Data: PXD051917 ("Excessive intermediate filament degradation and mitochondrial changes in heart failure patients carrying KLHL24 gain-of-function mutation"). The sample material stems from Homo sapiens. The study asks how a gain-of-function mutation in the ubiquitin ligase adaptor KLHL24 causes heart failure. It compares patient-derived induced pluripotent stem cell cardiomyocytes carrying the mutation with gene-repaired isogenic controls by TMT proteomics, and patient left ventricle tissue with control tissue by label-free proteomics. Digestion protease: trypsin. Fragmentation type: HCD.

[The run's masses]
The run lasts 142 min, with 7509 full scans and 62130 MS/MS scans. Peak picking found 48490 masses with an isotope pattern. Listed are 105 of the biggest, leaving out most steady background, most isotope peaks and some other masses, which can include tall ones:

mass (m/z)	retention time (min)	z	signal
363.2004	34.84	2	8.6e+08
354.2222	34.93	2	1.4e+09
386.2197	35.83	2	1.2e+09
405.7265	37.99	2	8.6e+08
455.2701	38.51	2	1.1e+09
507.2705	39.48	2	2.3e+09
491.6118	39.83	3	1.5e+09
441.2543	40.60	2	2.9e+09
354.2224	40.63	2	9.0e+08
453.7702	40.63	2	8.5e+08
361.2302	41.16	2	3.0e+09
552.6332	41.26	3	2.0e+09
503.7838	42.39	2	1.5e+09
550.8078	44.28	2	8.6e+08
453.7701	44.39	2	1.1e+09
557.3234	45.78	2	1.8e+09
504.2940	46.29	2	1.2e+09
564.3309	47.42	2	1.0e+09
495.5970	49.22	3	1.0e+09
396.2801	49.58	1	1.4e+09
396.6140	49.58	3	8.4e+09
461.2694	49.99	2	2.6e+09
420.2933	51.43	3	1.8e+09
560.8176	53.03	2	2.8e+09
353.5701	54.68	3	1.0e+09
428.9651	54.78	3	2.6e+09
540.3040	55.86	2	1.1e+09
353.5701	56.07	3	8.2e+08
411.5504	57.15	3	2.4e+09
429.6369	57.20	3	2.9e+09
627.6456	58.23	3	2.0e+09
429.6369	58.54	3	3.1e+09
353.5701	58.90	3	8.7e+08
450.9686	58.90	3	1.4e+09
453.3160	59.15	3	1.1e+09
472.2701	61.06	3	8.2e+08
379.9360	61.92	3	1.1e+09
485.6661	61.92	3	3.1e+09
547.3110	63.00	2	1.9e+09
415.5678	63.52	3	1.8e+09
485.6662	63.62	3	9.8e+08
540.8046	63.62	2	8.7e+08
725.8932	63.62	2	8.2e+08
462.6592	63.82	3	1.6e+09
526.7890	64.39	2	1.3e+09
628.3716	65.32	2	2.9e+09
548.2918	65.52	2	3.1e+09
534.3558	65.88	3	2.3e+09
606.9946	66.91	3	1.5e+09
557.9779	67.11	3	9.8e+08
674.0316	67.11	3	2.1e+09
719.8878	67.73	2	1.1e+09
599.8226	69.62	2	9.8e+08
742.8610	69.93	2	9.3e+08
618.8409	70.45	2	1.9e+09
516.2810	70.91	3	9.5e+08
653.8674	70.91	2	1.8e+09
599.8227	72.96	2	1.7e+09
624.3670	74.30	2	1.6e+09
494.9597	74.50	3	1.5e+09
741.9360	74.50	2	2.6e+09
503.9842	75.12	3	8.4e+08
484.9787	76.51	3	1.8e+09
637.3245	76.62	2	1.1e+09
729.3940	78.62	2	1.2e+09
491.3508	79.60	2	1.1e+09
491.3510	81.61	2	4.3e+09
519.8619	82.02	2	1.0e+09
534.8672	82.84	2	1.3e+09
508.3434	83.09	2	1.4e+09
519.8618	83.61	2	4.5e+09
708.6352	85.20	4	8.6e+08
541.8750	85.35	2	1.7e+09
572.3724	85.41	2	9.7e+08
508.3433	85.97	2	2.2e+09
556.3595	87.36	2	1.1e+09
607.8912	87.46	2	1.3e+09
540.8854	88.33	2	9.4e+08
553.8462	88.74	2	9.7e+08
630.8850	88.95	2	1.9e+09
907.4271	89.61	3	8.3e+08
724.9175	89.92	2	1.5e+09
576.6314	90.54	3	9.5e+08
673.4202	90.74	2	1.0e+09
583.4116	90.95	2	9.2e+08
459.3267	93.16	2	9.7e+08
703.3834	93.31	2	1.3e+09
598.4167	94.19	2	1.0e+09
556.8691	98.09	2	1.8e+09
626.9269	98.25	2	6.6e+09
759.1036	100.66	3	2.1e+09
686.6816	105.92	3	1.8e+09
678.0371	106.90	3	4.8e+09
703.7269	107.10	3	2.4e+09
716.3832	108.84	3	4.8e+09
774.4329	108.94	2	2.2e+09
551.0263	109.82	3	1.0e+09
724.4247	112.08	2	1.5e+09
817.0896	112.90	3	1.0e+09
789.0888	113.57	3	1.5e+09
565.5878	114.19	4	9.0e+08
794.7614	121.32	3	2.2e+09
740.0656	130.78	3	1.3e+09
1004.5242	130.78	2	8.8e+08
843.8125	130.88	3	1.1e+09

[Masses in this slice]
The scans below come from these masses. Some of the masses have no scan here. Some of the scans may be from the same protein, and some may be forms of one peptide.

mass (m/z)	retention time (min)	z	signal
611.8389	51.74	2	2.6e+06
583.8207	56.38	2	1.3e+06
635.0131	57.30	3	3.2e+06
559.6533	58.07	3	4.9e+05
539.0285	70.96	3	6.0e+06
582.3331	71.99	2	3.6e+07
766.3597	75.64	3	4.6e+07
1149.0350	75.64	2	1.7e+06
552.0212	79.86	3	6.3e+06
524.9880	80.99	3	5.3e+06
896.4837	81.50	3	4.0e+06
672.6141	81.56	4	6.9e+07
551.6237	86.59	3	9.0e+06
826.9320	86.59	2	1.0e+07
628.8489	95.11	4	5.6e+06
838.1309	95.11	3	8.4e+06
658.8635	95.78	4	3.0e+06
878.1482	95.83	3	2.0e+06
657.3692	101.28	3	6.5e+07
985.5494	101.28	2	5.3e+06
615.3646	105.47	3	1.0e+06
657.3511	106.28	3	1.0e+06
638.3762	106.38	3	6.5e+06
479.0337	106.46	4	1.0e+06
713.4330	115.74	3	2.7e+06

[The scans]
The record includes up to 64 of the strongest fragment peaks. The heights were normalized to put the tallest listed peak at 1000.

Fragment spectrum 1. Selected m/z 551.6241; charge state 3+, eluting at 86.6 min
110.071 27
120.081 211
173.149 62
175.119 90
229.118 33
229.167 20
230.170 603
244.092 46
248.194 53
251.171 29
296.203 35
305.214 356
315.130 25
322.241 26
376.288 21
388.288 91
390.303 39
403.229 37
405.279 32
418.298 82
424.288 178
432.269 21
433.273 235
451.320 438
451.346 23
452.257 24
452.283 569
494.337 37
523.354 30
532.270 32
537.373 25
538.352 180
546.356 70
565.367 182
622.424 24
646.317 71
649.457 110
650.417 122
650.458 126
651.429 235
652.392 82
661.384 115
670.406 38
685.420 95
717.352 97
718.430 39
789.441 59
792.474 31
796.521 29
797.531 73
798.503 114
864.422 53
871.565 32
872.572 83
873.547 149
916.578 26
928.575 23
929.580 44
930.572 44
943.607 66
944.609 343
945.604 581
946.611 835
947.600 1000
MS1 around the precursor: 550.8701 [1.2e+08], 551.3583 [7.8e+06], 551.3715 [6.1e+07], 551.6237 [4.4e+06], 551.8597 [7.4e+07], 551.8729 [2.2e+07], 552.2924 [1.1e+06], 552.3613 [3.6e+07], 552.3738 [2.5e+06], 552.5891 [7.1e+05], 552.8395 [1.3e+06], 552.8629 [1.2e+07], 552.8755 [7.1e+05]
Sequence: [+304.2071]-QIDQFANEVER - high, 90%
Assignments: {"y1 +R": 175.119, "y3 +VE": 403.229, "y4 +E": 532.270, "y5 +N": 646.317, "y6 +A": 717.352, "y7 +F": 864.422, "b1 +[+304.2071]-Q": 433.273, "b2 +I": 546.356, "b3 +D": 661.384, "b4 +Q": 789.441, "a1": 405.279, "imm(F)": 120.081, "tag ion": 305.214}

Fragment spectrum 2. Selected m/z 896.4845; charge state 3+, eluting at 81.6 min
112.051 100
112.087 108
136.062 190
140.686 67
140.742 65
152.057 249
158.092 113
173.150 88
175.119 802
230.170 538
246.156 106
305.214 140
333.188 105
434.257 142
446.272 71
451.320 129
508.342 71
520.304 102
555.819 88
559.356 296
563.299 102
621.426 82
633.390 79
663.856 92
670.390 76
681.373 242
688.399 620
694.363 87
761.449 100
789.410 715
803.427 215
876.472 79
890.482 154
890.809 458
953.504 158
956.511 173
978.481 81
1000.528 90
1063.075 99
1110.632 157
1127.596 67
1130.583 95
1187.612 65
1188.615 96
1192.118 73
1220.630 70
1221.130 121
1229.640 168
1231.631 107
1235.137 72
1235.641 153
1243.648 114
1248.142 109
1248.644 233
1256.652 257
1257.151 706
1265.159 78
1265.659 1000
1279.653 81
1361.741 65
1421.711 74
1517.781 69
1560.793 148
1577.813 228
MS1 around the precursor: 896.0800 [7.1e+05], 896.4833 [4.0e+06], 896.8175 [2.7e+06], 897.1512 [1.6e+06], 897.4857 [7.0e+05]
Sequence: [+304.2071]-EEK[+304.2071]DSEITSTRDELLSAR - very high, 99%
Assignments: {"y1 +R": 175.119, "y2 +A": 246.156, "y3 +S": 333.188, "y4 +L": 446.272, "y5 +L": 559.356, "y6 +E": 688.399, "y7 +D": 803.427, "y11": 1248.644, "y12 +I": 1361.741, "y12(2+)": 681.373, "y14 +SE": 1577.813, "y14(2+)": 789.410, "y16(2+) +K[+304.2071]D": 1063.075, "y17(2+) +E": 1127.596, "b1 +[+304.2071]-E": 434.257, "b2 +E": 563.299, "b4 +K[+304.2071]D": 1110.632, "b4(2+)": 555.819, "b6(2+) +SE": 663.856, "b12(2+)": 1000.528, "y1-NH3": 158.092, "y6-H2O": 670.390, "y10-NH3": 1130.583, "y11-NH3": 1231.631, "y14-NH3": 1560.793, "precursor-H2O(3+)": 890.482, "precursor-NH3(3+)": 890.809, "imm(R-NH3)": 112.087, "tag ion": 305.214}

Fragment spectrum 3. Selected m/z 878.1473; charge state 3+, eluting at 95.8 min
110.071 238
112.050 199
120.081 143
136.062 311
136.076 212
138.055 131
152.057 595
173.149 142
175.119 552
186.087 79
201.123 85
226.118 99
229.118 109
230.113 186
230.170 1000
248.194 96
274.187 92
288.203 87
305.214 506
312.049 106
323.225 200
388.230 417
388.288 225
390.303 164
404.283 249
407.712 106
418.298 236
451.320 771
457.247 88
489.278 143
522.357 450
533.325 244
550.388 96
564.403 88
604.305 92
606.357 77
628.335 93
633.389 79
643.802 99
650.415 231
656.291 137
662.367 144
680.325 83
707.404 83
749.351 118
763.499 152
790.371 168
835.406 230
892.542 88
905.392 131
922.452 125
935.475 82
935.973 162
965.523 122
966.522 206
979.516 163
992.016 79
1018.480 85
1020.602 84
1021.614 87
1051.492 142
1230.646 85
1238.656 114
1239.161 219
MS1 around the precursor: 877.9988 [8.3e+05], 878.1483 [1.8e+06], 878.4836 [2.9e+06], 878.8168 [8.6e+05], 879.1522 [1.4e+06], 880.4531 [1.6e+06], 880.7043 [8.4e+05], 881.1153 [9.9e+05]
Sequence: [+304.2071]-IDEMEEK[+304.2071]EQELQAK[+304.2071] - very high, 99%
Assignments: {"y1 +K[+304.2071]": 451.320, "y2 +A": 522.357, "y3 +Q": 650.415, "y4 +L": 763.499, "y5 +E": 892.542, "y6 +Q": 1020.602, "b1 +[+304.2071]-I": 418.298, "b2 +D": 533.325, "b3 +E": 662.367, "b5 +ME": 922.452, "b6 +E": 1051.492, "b10(2+)": 935.475, "b11(2+) +L": 992.016, "y3-NH3": 633.389, "a1": 390.303, "tag ion": 305.214, "b10(2+) 13C": 935.973, "y6 13C": 1021.614}

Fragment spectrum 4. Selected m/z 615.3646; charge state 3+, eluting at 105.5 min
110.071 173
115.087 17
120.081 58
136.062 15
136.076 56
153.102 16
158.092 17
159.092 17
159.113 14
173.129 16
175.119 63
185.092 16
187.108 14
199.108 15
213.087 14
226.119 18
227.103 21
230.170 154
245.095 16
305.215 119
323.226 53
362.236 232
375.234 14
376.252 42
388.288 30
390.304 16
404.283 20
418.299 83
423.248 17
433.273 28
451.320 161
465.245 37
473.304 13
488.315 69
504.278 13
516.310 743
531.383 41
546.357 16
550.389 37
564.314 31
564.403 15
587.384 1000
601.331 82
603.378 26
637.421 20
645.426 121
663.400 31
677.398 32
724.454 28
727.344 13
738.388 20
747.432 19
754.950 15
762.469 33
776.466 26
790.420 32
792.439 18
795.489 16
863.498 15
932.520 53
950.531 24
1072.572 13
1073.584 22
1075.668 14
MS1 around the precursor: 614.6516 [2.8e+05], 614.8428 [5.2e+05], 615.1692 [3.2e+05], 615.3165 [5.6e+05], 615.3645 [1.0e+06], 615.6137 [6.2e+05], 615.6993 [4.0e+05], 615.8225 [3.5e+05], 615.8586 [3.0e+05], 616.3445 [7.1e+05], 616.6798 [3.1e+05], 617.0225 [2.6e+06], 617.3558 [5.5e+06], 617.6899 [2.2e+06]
Sequence: [+304.2071]-IINMSSVASSVK[+304.2071] - very high, 99%
Assignments: {"y1 +K[+304.2071]": 451.320, "y2 +V": 550.389, "y3 +S": 637.421, "y4 +S": 724.454, "y5 +A": 795.489, "b1 +[+304.2071]-I": 418.299, "b2 +I": 531.383, "b3 +N": 645.426, "b4 +M": 776.466, "b5 +S": 863.498, "b6 +S": 950.531, "b6-H2O": 932.520, "a1": 390.304, "tag ion": 305.215}

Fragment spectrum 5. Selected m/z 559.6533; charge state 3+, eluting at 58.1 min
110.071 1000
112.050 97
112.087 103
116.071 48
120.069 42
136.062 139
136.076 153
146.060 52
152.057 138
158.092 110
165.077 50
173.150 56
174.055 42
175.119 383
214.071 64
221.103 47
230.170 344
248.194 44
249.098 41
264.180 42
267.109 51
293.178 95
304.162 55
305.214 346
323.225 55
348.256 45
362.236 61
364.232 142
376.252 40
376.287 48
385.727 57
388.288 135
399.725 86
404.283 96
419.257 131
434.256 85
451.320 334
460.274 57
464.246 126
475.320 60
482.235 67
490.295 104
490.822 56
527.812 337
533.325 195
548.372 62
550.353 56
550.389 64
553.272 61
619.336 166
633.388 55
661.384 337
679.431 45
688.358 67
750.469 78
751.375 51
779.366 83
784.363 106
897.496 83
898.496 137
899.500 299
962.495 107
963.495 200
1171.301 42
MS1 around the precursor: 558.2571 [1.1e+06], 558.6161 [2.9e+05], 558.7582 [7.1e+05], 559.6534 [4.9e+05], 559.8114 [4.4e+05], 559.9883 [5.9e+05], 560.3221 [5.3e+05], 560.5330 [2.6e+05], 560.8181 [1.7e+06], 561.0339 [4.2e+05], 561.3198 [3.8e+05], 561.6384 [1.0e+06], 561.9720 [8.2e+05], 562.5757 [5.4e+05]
Sequence: [+304.2071]-VEQHEAEVK[+304.2071] - very high, 99%
Assignments: {"y1 +K[+304.2071]": 451.320, "y2 +V": 550.389, "y3 +E": 679.431, "y4 +A": 750.469, "b1 +[+304.2071]-V": 404.283, "b2 +E": 533.325, "b3 +Q": 661.384, "b4(2+) +H": 399.725, "b5(2+) +E": 464.246, "a1": 376.287, "a3": 633.388, "imm(H)": 110.071, "tag ion": 305.214}

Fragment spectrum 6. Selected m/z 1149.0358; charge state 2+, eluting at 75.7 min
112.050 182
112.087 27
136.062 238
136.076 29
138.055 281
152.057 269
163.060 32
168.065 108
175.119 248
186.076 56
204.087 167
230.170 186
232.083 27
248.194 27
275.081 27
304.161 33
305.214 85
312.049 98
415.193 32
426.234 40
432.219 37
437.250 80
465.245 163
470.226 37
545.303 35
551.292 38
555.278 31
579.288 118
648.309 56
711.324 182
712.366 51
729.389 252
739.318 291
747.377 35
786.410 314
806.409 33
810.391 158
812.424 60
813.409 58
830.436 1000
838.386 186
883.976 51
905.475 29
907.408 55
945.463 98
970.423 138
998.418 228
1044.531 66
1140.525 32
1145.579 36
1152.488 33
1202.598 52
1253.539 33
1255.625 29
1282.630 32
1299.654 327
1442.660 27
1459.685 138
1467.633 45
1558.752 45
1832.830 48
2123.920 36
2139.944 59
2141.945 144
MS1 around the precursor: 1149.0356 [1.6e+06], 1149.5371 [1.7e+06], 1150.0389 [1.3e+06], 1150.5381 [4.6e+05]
Sequence: [+304.2071]-C[+57.0215]NC[+57.0215]VC[+57.0215]PGTVDTPSLQER - very high, 99%
Assignments: {"y1 +R": 175.119, "y2 +E": 304.161, "y3 +Q": 432.219, "y4 +L": 545.303, "y6 +PS": 729.389, "y7 +T": 830.436, "y8 +D": 945.463, "y9 +V": 1044.531, "y10 +T": 1145.579, "y11 +G": 1202.598, "y12 +P": 1299.654, "y13 +C[+57.0215]": 1459.685, "y14 +V": 1558.752, "y16 +NC[+57.0215]": 1832.830, "b1 +[+304.2071]-C[+57.0215]": 465.245, "b2 +N": 579.288, "b3 +C[+57.0215]": 739.318, "b4 +V": 838.386, "b5 +C[+57.0215]": 998.418, "b7 +PG": 1152.488, "b8 +T": 1253.539, "b10 +VD": 1467.633, "y3-NH3": 415.193, "y6-NH3": 712.366, "y7-H2O": 812.424, "y7-NH3": 813.409, "y12-NH3": 1282.630, "y13-NH3": 1442.660, "a1": 437.250, "a2": 551.292, "a3": 711.324, "a4": 810.391, "a5": 970.423, "precursor-NH3(2+)": 1140.525, "NC[+57.0215] internal": 275.081, "PSLQ internal": 426.234, "PGTVD internal": 470.226, "PSLQE internal": 555.278, "imm(R-NH3)": 112.087, "tag ion": 305.214}

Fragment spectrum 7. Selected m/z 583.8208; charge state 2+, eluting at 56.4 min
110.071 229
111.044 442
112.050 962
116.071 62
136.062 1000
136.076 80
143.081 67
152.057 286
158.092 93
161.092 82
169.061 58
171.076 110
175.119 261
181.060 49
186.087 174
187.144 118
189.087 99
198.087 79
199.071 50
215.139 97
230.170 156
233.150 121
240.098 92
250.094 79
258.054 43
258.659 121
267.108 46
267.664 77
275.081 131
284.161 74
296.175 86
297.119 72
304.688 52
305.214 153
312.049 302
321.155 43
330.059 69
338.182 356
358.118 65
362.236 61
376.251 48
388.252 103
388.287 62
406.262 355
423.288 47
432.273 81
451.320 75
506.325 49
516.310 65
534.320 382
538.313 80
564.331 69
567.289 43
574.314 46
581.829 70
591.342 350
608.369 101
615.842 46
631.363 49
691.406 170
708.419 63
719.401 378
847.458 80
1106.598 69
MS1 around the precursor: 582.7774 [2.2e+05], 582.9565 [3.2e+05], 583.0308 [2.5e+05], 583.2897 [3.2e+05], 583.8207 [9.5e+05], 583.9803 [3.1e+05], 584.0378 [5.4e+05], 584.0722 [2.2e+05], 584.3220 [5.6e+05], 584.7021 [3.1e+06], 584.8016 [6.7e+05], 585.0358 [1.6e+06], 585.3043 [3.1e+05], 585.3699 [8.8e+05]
Sequence: [+304.2071]-TQGQQSTL - high, 85%
Assignments: {"y2 +TL": 233.150, "b1 +[+304.2071]-T": 406.262, "b2 +Q": 534.320, "b3 +G": 591.342, "b4 +Q": 719.401, "b5 +Q": 847.458, "y2-H2O": 215.139, "b2-H2O": 516.310, "b3-NH3": 574.314, "a2": 506.325, "a4": 691.406, "tag ion": 305.214}

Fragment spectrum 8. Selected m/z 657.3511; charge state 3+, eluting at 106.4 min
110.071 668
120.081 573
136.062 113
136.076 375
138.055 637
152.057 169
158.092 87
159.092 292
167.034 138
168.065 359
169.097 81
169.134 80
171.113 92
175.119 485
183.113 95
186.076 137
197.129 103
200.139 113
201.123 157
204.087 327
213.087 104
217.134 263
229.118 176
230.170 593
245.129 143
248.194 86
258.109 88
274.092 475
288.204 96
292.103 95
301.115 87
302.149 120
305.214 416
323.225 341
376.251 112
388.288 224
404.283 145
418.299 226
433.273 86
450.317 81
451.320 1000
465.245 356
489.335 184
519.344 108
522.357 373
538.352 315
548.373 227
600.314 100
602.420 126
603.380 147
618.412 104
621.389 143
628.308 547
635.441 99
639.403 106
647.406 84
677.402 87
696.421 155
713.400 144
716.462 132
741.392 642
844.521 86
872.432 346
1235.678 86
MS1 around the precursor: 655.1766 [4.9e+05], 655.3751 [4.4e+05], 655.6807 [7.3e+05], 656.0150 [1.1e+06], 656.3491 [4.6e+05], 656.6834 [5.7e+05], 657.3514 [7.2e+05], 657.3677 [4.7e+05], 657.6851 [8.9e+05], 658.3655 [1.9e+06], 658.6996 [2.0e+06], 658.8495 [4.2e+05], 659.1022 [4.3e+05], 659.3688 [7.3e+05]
Sequence: [+304.2071]-C[+57.0215]YLMPFGTGTSK[+304.2071] - very high, 99%
Assignments: {"y1 +K[+304.2071]": 451.320, "y2 +S": 538.352, "y3 +T": 639.403, "y4 +G": 696.421, "b1 +[+304.2071]-C[+57.0215]": 465.245, "b2 +Y": 628.308, "b3 +L": 741.392, "b4 +M": 872.432, "y3-H2O": 621.389, "a2": 600.314, "a3": 713.400, "PFG internal": 302.149, "imm(F)": 120.081, "imm(Y)": 136.076, "tag ion": 305.214}

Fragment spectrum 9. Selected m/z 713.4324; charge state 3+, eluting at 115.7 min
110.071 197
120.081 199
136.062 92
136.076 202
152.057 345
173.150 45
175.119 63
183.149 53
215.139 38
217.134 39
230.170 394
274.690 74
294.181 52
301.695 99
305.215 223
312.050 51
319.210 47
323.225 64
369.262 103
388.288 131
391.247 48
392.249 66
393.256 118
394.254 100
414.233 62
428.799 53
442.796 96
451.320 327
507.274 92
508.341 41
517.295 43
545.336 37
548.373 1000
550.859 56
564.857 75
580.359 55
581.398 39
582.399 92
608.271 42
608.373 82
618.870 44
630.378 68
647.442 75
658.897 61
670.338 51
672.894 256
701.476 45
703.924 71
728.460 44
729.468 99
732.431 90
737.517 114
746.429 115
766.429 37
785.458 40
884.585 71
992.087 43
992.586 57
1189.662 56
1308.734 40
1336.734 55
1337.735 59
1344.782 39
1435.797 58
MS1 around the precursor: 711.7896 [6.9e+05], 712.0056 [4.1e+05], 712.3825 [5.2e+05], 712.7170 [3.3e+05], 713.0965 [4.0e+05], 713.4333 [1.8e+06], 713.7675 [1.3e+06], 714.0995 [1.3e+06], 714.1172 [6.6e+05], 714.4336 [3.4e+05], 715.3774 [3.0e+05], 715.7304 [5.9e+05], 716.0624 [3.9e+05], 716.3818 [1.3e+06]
Sequence: [+304.2071]-K[+304.2071]FPFSEFVPK[+304.2071] - very high, 99%
Assignments: {"y1 +K[+304.2071]": 451.320, "y2 +P": 548.373, "y2(2+)": 274.690, "y3 +V": 647.442, "b1 +[+304.2071]-K[+304.2071]": 737.517, "b1(2+)": 369.262, "b2 +F": 884.585, "b2(2+)": 442.796, "b4(2+) +PF": 564.857, "b5(2+) +S": 608.373, "b6 +E": 1344.782, "b6(2+)": 672.894, "b7(2+) +F": 746.429, "PFSEF internal": 608.271, "imm(F)": 120.081, "tag ion": 305.215}

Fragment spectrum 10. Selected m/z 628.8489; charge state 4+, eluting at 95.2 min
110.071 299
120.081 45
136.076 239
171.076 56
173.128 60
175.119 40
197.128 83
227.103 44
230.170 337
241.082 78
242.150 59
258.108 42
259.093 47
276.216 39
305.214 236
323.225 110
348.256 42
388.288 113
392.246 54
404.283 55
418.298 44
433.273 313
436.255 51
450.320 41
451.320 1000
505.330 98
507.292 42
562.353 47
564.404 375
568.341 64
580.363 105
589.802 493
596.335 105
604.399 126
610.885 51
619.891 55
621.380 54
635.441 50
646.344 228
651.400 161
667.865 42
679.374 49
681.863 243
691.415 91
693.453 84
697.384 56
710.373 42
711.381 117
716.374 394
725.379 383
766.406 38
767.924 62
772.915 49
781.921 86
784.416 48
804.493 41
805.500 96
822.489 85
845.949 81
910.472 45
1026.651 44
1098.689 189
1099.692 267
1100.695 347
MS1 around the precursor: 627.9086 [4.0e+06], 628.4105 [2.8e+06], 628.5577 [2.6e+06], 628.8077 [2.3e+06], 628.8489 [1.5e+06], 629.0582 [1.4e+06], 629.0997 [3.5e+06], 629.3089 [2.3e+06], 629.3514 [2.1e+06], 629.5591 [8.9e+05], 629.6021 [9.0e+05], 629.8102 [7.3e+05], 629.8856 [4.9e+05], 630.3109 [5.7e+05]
Sequence: [+304.2071]-VASERDTDIASLQEELK[+304.2071] - very high, 99%
Assignments: {"y1 +K[+304.2071]": 451.320, "y2 +L": 564.404, "y3 +E": 693.453, "y4 +E": 822.489, "b1 +[+304.2071]-V": 404.283, "b3 +AS": 562.353, "b8(2+)": 589.802, "b9(2+) +I": 646.344, "b10(2+) +A": 681.863, "b11(2+) +S": 725.379, "b12(2+) +L": 781.921, "b13(2+) +Q": 845.949, "b14(2+) +E": 910.472, "b11-H2O(2+)": 716.374, "b12-H2O(2+)": 772.915, "EE-H2O internal": 241.082, "LQ internal": 242.150, "QE internal": 258.108, "EE internal": 259.093, "tag ion": 305.214}

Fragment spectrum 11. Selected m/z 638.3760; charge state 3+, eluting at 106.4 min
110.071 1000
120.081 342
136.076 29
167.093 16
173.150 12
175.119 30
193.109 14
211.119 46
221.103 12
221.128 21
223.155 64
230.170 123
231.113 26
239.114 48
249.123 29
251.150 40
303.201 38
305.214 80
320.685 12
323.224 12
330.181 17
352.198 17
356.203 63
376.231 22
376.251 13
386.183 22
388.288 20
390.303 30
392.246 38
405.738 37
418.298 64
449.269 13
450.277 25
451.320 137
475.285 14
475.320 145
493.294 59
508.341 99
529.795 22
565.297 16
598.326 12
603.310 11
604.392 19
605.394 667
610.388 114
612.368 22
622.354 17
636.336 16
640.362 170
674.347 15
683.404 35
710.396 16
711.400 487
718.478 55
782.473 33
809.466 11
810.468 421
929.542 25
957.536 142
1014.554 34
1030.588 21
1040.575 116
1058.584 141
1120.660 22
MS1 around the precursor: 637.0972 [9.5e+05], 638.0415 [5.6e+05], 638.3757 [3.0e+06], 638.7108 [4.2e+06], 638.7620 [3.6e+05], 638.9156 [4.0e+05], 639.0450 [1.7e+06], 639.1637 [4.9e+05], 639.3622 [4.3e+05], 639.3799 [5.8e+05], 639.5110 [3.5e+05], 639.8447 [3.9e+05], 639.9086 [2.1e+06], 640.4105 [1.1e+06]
Sequence: [+304.2071]-STFAVFTHLPGK[+304.2071] - very high, 99%
Assignments: {"y1 +K[+304.2071]": 451.320, "y2 +G": 508.341, "y3 +P": 605.394, "y3(2+)": 303.201, "y4 +L": 718.478, "b1 +[+304.2071]-S": 392.246, "b2 +T": 493.294, "b3 +F": 640.362, "b4 +A": 711.400, "b5 +V": 810.468, "b6 +F": 957.536, "b7 +T": 1058.584, "b8(2+) +H": 598.326, "b2-H2O": 475.285, "b3-H2O": 622.354, "b7-H2O": 1040.575, "a3": 612.368, "a4": 683.404, "a5": 782.473, "a6": 929.542, "a7": 1030.588, "TH-CO internal": 211.119, "TH-H2O internal": 221.103, "TF-CO internal": 221.128, "HL-CO internal": 223.155, "TF-H2O internal": 231.113, "TH internal": 239.114, "TF internal": 249.123, "HL internal": 251.150, "THL internal": 352.198, "FTH internal": 386.183, "imm(H)": 110.071, "imm(F)": 120.081, "tag ion": 305.214}

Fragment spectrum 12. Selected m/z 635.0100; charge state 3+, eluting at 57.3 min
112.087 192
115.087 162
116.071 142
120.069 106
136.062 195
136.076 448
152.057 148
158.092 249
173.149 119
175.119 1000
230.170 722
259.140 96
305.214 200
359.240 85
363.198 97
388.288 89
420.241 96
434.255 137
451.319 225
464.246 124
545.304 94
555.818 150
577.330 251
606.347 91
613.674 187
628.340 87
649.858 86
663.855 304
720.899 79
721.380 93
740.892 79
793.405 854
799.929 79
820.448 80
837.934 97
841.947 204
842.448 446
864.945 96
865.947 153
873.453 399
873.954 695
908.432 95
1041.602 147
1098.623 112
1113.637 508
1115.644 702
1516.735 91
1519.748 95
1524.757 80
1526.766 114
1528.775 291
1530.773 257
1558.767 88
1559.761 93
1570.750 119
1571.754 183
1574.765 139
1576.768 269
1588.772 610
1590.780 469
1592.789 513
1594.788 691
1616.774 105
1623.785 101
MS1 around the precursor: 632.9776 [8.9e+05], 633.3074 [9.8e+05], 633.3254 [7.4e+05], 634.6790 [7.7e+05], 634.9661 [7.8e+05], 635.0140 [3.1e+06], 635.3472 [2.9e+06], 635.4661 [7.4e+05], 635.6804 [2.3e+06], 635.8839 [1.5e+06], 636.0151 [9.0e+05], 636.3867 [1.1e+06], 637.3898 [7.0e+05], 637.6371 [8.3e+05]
Compared with scan 2, this peptide measures about 784.42 Da lighter. Recurring here: scan 2's b1, b4(2+), b6(2+) and y1. Shifted by that mass: scan 2's y12 to 577.330 (y5 here), y14 to 793.405 (y7 here).
Sequence: [+304.2071]-EEK[+304.2071]DSEITSTR - high, 90%
Assignments: {"y1 +R": 175.119, "y3 +ST": 363.198, "y4 +T": 464.246, "y5 +I": 577.330, "y7 +SE": 793.405, "y8 +D": 908.432, "b1 +[+304.2071]-E": 434.255, "b4(2+) +EK[+304.2071]D": 555.818, "b6(2+) +SE": 663.855, "y1-NH3": 158.092, "y2-NH3": 259.140, "imm(R-NH3)": 112.087, "tag ion": 305.214}

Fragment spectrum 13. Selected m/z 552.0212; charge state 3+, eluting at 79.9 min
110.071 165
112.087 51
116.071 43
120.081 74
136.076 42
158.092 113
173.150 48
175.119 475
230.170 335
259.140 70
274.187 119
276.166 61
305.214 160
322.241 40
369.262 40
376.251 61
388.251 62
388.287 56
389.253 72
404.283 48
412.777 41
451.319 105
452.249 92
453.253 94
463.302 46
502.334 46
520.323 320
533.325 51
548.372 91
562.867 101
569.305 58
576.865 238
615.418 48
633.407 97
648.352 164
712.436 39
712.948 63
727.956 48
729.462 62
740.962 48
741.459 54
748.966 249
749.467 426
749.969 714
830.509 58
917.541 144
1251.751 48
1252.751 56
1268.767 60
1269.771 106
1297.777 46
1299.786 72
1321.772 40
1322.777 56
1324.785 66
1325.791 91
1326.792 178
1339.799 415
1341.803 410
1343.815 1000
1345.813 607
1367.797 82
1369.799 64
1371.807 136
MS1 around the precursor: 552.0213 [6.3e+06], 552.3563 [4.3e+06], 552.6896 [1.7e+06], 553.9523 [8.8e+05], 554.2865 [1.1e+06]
Sequence: [+304.2071]-K[+304.2071]STNLLLTR - very high, 99%
Assignments: {"y1 +R": 175.119, "y2 +T": 276.166, "y3 +L": 389.253, "y4 +L": 502.334, "y5 +L": 615.418, "y6 +N": 729.462, "y7 +T": 830.509, "y8 +S": 917.541, "b1(2+) +[+304.2071]-K[+304.2071]": 369.262, "b2(2+) +S": 412.777, "b3(2+) +T": 463.302, "b4(2+) +N": 520.323, "b5(2+) +L": 576.865, "b6(2+) +L": 633.407, "y1-NH3": 158.092, "y2-NH3": 259.140, "y6-NH3": 712.436, "imm(R-NH3)": 112.087, "tag ion": 305.214}

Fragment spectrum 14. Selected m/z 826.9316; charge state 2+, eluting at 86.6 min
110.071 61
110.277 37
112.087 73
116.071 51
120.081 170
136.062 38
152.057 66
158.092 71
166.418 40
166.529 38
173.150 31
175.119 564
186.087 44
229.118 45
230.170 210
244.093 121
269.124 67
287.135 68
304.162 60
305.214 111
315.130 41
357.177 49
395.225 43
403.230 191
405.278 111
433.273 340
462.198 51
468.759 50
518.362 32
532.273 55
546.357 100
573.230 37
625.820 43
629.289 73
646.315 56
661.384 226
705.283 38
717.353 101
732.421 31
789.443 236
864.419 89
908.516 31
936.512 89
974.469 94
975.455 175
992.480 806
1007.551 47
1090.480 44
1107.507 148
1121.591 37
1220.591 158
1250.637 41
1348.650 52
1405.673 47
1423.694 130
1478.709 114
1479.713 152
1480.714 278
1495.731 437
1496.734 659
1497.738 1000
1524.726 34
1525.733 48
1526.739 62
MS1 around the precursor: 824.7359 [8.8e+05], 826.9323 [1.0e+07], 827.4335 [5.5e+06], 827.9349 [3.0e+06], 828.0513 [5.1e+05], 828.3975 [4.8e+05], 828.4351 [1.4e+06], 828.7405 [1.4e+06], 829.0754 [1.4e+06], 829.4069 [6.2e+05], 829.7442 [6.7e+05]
The same neutral mass as scan 1, at another charge and at about the same time. Shared peaks include scan 1's b3, b4, y1, y3, y4, y5, y6 and y7.
Sequence: [+304.2071]-QIDQFANEVER - very high, 99%
Assignments: {"y1 +R": 175.119, "y2 +E": 304.162, "y3 +V": 403.230, "y4 +E": 532.273, "y5 +N": 646.315, "y6 +A": 717.353, "y7 +F": 864.419, "y8 +Q": 992.480, "y9 +D": 1107.507, "y10 +I": 1220.591, "b1 +[+304.2071]-Q": 433.273, "b2 +I": 546.357, "b3 +D": 661.384, "b4 +Q": 789.443, "b5 +F": 936.512, "b6 +A": 1007.551, "b7 +N": 1121.591, "b8 +E": 1250.637, "y1-NH3": 158.092, "y2-NH3": 287.135, "y5-NH3": 629.289, "y8-H2O": 974.469, "y8-NH3": 975.455, "y9-NH3": 1090.480, "a1": 405.278, "a2": 518.362, "a5": 908.516, "AN internal": 186.087, "ID internal": 229.118, "DQ internal": 244.093, "ANE internal": 315.130, "IDQ internal": 357.177, "DQFA internal": 462.198, "imm(R-NH3)": 112.087, "imm(F)": 120.081, "tag ion": 305.214}

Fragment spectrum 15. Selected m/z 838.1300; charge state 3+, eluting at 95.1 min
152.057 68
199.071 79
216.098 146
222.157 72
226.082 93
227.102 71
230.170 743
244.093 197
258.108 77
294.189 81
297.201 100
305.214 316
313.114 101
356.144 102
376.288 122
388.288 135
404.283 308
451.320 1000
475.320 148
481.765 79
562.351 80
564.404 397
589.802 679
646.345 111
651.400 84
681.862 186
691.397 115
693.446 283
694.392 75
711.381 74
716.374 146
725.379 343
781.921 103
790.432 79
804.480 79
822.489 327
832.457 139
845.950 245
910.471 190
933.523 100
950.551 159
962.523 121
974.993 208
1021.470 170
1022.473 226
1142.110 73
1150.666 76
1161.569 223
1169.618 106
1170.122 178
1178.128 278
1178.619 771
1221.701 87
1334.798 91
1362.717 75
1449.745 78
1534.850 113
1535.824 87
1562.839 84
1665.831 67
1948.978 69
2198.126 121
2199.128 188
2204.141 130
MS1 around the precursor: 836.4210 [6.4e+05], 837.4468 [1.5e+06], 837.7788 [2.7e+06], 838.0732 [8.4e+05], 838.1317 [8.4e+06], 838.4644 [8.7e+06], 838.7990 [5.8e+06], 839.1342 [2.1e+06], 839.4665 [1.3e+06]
The same neutral mass as scan 10, at another charge and at about the same time. The peaks in common include scan 10's b11(2+), b12(2+), b13(2+), b14(2+), y1, y2, y3 and y4.
Sequence: [+304.2071]-VASERDTDIASLQEELK[+304.2071] - very high, 99%
Assignments: {"y1 +K[+304.2071]": 451.320, "y2 +L": 564.404, "y3 +E": 693.446, "y4 +E": 822.489, "y5 +Q": 950.551, "y7 +SL": 1150.666, "y8 +A": 1221.701, "b1 +[+304.2071]-V": 404.283, "b2 +A": 475.320, "b3 +S": 562.351, "b4 +E": 691.397, "b6 +RD": 962.523, "b6(2+)": 481.765, "b8(2+) +TD": 589.802, "b9(2+) +I": 646.345, "b10 +A": 1362.717, "b10(2+)": 681.862, "b11 +S": 1449.745, "b11(2+)": 725.379, "b12 +L": 1562.839, "b12(2+)": 781.921, "b13(2+) +Q": 845.950, "b14(2+) +E": 910.471, "b15 +E": 1948.978, "b15(2+)": 974.993, "y4-H2O": 804.480, "y5-NH3": 933.523, "b8-NH3": 1161.569, "b11-H2O(2+)": 716.374, "a1": 376.288, "precursor-NH3(3+)": 832.457, "QE internal": 258.108, "tag ion": 305.214}

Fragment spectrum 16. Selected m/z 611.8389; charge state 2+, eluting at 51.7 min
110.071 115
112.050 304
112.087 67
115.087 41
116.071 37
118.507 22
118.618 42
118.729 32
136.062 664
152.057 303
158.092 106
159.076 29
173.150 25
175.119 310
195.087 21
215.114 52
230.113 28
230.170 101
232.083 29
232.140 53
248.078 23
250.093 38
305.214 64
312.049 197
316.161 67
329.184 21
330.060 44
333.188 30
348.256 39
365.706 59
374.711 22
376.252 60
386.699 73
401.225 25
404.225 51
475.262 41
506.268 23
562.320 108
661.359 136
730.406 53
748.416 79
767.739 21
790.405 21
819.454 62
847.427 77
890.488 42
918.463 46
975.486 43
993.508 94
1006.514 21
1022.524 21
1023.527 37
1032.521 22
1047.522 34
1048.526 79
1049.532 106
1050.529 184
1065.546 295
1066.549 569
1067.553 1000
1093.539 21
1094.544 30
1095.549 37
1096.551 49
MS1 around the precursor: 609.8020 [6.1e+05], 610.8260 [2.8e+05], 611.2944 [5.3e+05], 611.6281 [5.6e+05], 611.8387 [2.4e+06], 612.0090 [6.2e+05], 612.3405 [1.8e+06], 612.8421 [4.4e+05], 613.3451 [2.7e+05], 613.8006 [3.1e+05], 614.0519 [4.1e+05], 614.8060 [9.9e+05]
Sequence: [+304.2071]-AGEVSAATGR - very high, 99%
Assignments: {"y1 +R": 175.119, "y2 +G": 232.140, "y3 +T": 333.188, "y4 +A": 404.225, "y5 +A": 475.262, "y7 +VS": 661.359, "y8 +E": 790.405, "y9 +G": 847.427, "b1 +[+304.2071]-A": 376.252, "b3 +GE": 562.320, "b5 +VS": 748.416, "b6 +A": 819.454, "b7 +A": 890.488, "y1-NH3": 158.092, "y2-NH3": 215.114, "y3-NH3": 316.161, "y8-H2O(2+)": 386.699, "b5-H2O": 730.406, "a1": 348.256, "SAA internal": 230.113, "VSAA internal": 329.184, "imm(R-NH3)": 112.087, "tag ion": 305.214}

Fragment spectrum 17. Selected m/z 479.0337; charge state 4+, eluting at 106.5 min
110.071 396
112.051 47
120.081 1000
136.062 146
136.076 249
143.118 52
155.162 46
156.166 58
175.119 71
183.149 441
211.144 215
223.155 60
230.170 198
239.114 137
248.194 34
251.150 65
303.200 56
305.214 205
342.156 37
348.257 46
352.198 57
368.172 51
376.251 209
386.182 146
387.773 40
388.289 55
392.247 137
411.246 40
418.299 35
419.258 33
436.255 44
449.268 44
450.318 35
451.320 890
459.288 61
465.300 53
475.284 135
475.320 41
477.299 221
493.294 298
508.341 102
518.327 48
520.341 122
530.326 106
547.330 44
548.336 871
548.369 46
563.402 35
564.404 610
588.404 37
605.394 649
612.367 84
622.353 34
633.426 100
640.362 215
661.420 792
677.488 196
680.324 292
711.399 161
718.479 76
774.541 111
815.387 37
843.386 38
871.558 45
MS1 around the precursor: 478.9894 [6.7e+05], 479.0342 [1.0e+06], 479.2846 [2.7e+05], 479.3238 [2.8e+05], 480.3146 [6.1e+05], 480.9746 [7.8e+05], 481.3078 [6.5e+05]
The same neutral mass as scan 11, in a different charge state and at about the same time. Shared peaks include that scan's b2, b3, b4, y1, y2, y3, y3(2+) and y4.
Sequence: [+304.2071]-STFAVFTHLPGK[+304.2071] - very high, 99%
Assignments: {"y1 +K[+304.2071]": 451.320, "y2 +G": 508.341, "y3 +P": 605.394, "y3(2+)": 303.200, "y4 +L": 718.479, "b1 +[+304.2071]-S": 392.247, "b2 +T": 493.294, "b3 +F": 640.362, "b4 +A": 711.399, "b2-H2O": 475.284, "b3-H2O": 622.353, "a2": 465.300, "a3": 612.367, "THL internal": 352.198, "FTH-H2O internal": 368.172, "FTH internal": 386.182, "imm(H)": 110.071, "imm(F)": 120.081, "tag ion": 305.214}

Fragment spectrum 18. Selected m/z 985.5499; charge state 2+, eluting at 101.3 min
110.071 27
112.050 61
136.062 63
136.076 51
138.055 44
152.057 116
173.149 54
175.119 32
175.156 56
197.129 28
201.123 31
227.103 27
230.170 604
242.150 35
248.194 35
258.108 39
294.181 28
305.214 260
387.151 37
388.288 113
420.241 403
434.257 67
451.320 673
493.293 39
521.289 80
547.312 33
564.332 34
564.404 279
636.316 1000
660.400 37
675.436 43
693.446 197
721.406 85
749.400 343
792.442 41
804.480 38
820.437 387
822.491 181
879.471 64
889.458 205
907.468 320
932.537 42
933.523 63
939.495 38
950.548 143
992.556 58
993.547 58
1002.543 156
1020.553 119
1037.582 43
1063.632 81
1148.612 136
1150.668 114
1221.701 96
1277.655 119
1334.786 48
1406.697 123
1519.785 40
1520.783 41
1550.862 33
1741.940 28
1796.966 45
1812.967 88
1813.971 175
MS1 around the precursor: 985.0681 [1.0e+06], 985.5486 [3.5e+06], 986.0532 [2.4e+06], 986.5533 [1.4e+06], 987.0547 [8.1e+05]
Against scan 10, this peptide measures about 542.28 Da lighter. Recurring here: scan 10's y1, y2, y3 and y4.
Sequence: [+304.2071]-DTDIASLQEELK[+304.2071] - very high, 99%
Assignments: {"y1 +K[+304.2071]": 451.320, "y2 +L": 564.404, "y3 +E": 693.446, "y4 +E": 822.491, "y5 +Q": 950.548, "y6 +L": 1063.632, "y7 +S": 1150.668, "y8 +A": 1221.701, "y9 +I": 1334.786, "y11 +TD": 1550.862, "b1 +[+304.2071]-D": 420.241, "b2 +T": 521.289, "b3 +D": 636.316, "b4 +I": 749.400, "b5 +A": 820.437, "b6 +S": 907.468, "b7 +L": 1020.553, "b8 +Q": 1148.612, "b9 +E": 1277.655, "b10 +E": 1406.697, "b11 +L": 1519.785, "y3-H2O": 675.436, "y4-H2O": 804.480, "y5-H2O": 932.537, "y5-NH3": 933.523, "b6-H2O": 889.458, "b7-H2O": 1002.543, "a2": 493.293, "a4": 721.406, "a5": 792.442, "a6": 879.471, "a7": 992.556, "SL internal": 201.123, "LQ internal": 242.150, "QE internal": 258.108, "QEE internal": 387.151, "tag ion": 305.214, "b11 13C": 1520.783}

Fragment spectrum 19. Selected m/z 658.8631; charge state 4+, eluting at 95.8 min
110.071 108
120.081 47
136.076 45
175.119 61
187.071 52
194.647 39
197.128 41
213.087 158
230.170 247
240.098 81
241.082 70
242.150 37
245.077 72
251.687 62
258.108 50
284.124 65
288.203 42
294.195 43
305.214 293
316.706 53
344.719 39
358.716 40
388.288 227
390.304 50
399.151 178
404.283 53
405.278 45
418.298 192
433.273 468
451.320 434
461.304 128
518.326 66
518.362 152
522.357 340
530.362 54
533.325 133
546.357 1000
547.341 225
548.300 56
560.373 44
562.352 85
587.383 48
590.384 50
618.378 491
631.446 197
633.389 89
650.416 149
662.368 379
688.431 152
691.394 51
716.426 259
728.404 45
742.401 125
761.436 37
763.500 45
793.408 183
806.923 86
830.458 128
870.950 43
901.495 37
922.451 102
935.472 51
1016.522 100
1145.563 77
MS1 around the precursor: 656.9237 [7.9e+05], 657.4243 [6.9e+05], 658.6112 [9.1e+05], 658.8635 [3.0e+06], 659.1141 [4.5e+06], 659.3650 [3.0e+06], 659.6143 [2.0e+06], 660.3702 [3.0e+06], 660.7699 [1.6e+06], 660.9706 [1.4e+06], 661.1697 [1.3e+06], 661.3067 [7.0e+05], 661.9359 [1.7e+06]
The same neutral mass as scan 3, in a different charge state and at about the same time. Recurring here: scan 3's b2, b3, b5, b10(2+), y1, y2, y3 and y4.
Sequence: [+304.2071]-IDEMEEK[+304.2071]EQELQAK[+304.2071] - very high, 99%
Assignments: {"y1 +K[+304.2071]": 451.320, "y2 +A": 522.357, "y3 +Q": 650.416, "y4 +L": 763.500, "b1 +[+304.2071]-I": 418.298, "b2 +D": 533.325, "b3 +E": 662.368, "b4 +M": 793.408, "b5 +E": 922.451, "b7(2+) +EK[+304.2071]": 742.401, "b8(2+) +E": 806.923, "b9(2+) +Q": 870.950, "b10(2+) +E": 935.472, "y3-NH3": 633.389, "a1": 390.304, "EEK[+304.2071] internal": 691.394, "tag ion": 305.214}

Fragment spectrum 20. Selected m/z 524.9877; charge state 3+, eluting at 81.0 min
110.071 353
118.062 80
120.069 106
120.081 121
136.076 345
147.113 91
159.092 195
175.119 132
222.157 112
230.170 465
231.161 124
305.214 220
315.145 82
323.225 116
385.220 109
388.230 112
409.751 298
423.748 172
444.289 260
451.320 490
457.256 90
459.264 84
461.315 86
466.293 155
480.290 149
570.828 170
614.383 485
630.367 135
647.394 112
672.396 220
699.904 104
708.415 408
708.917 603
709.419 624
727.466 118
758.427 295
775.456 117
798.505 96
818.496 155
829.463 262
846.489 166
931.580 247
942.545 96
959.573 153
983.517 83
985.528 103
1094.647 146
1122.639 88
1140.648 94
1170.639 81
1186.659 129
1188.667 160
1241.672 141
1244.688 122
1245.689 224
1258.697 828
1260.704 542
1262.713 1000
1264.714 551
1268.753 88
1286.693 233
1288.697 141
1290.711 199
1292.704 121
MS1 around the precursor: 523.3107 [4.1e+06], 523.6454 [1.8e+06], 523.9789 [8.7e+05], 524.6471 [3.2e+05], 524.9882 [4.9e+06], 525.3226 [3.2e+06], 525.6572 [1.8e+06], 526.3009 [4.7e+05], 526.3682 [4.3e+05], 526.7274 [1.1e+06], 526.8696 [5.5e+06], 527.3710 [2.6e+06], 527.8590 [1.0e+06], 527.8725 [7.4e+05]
Sequence: [+304.2071]-RWQAIYK[+304.2071] - very high, 99%
Assignments: {"y1 +K[+304.2071]": 451.320, "y2 +Y": 614.383, "y3 +I": 727.466, "y4 +A": 798.505, "b1 +[+304.2071]-R": 461.315, "b1(2+)": 231.161, "b2 +W": 647.394, "b3 +Q": 775.456, "b3(2+)": 388.230, "b4 +A": 846.489, "b4(2+)": 423.748, "b5 +I": 959.573, "b5(2+)": 480.290, "b6 +Y": 1122.639, "b2-NH3": 630.367, "b3-NH3": 758.427, "b4-NH3": 829.463, "b5-NH3": 942.545, "a4": 818.496, "a5": 931.580, "a6": 1094.647, "imm(Y)": 136.076, "imm(W)": 159.092, "tag ion": 305.214}

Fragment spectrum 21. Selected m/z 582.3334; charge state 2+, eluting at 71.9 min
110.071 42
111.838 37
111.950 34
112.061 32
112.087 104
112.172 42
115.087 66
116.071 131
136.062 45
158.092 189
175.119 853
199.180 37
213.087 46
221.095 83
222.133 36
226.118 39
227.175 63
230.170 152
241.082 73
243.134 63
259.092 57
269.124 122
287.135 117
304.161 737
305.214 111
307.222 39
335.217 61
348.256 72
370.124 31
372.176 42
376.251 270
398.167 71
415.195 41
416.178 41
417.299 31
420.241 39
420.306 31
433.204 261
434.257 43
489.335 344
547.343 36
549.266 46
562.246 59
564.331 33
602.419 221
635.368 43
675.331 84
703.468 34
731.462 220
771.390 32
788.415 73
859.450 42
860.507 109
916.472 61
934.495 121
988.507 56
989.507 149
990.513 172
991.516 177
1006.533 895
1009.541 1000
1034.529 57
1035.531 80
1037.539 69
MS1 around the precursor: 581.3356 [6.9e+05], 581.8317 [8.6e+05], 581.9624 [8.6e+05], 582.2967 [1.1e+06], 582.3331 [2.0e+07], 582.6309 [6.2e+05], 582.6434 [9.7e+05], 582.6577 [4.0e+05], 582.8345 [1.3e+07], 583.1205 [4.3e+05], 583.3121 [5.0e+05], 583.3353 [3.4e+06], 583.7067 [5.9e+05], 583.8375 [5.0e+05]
Sequence: [+304.2071]-ALLEEER - moderate, 80%; else [+304.2071]-AIIEEER - very low, 10%; else [+304.2071]-ALIEEER - very low, 10%
Leucine and isoleucine cannot be told apart here.
Assignments for the leading candidate: {"y1 +R": 175.119, "y2 +E": 304.161, "y3 +E": 433.204, "y4 +E": 562.246, "y5 +L": 675.331, "y6 +L": 788.415, "b1 +[+304.2071]-A": 376.251, "b2 +L": 489.335, "b3 +L": 602.419, "b4 +E": 731.462, "b5 +E": 860.507, "y1-NH3": 158.092, "y2-NH3": 287.135, "y3-H2O": 415.195, "y3-NH3": 416.178, "y6-NH3": 771.390, "a1": 348.256, "a4": 703.468, "LL-CO internal": 199.180, "LL internal": 227.175, "EE-H2O internal": 241.082, "LE internal": 243.134, "EE internal": 259.092, "LEE internal": 372.176, "imm(R-NH3)": 112.087, "tag ion": 305.214}

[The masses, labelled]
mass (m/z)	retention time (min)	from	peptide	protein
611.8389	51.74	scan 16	[+304.2071]-AGEVSAATGR	CYP7B1
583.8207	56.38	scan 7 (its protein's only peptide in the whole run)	[+304.2071]-TQGQQSTL	TMEM234 (rests on one peptide)
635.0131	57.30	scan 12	[+304.2071]-EEK[+304.2071]DSEITSTR	SLMAP
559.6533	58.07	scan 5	[+304.2071]-VEQHEAEVK[+304.2071]	CCDC102A
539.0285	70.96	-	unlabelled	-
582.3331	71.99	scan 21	[+304.2071]-ALLEEER (I or L uncertain)	SLMAP (or a close relative)
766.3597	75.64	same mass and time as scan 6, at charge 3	[+304.2071]-C[+57.0215]NC[+57.0215]VC[+57.0215]PGTVDTPSLQER	BDH2
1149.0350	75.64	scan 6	[+304.2071]-C[+57.0215]NC[+57.0215]VC[+57.0215]PGTVDTPSLQER	BDH2
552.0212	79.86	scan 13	[+304.2071]-K[+304.2071]STNLLLTR	EXOC6B (or a close relative)
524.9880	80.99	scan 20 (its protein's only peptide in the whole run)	[+304.2071]-RWQAIYK[+304.2071]	CAPNS1 (rests on one peptide)
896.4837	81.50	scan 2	[+304.2071]-EEK[+304.2071]DSEITSTRDELLSAR	SLMAP
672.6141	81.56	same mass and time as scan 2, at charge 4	[+304.2071]-EEK[+304.2071]DSEITSTRDELLSAR	SLMAP
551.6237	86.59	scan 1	[+304.2071]-QIDQFANEVER	BDH2
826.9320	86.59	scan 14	[+304.2071]-QIDQFANEVER	BDH2
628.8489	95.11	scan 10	[+304.2071]-VASERDTDIASLQEELK[+304.2071]	SLMAP
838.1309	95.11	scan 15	[+304.2071]-VASERDTDIASLQEELK[+304.2071]	SLMAP
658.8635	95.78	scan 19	[+304.2071]-IDEMEEK[+304.2071]EQELQAK[+304.2071]	SLMAP
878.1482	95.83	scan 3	[+304.2071]-IDEMEEK[+304.2071]EQELQAK[+304.2071]	SLMAP
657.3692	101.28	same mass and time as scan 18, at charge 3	[+304.2071]-DTDIASLQEELK[+304.2071]	SLMAP
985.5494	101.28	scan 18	[+304.2071]-DTDIASLQEELK[+304.2071]	SLMAP
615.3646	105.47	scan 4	[+304.2071]-IINMSSVASSVK[+304.2071]	BDH2
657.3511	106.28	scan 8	[+304.2071]-C[+57.0215]YLMPFGTGTSK[+304.2071]	CYP7B1
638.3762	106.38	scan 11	[+304.2071]-STFAVFTHLPGK[+304.2071]	EXOC6B
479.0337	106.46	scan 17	[+304.2071]-STFAVFTHLPGK[+304.2071]	EXOC6B
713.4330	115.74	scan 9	[+304.2071]-K[+304.2071]FPFSEFVPK[+304.2071]	EXOC6B

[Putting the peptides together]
- Scans 1, 4, 6 and 14: 3 peptides of Dehydrogenase/reductase SDR family member 6 (BDH2, Q9BUT1). These scans cover residues 64-74, 128-139 and 172-188 of its 245 residues.
- Scans 2, 3, 10, 12, 15, 18, 19 and 21: 6 peptides of Sarcolemmal membrane-associated protein (SLMAP, Q14BN4). These scans cover residues 346-359, 525-531, 564-581 and 594-610 of its 828 residues. 1 of the peptides could also come from a close relative.
- Scans 8 and 16: 2 peptides of Cytochrome P450 7B1 (CYP7B1, O75881). These scans cover residues 2-11 and 437-448 of its 506 residues.
- Scans 9, 11, 13 and 17: 3 peptides of Exocyst complex component 6B (EXOC6B, Q9Y2D4). These scans cover residues 487-496, 528-536 and 651-662 of its 811 residues. 1 of the peptides could also come from a close relative.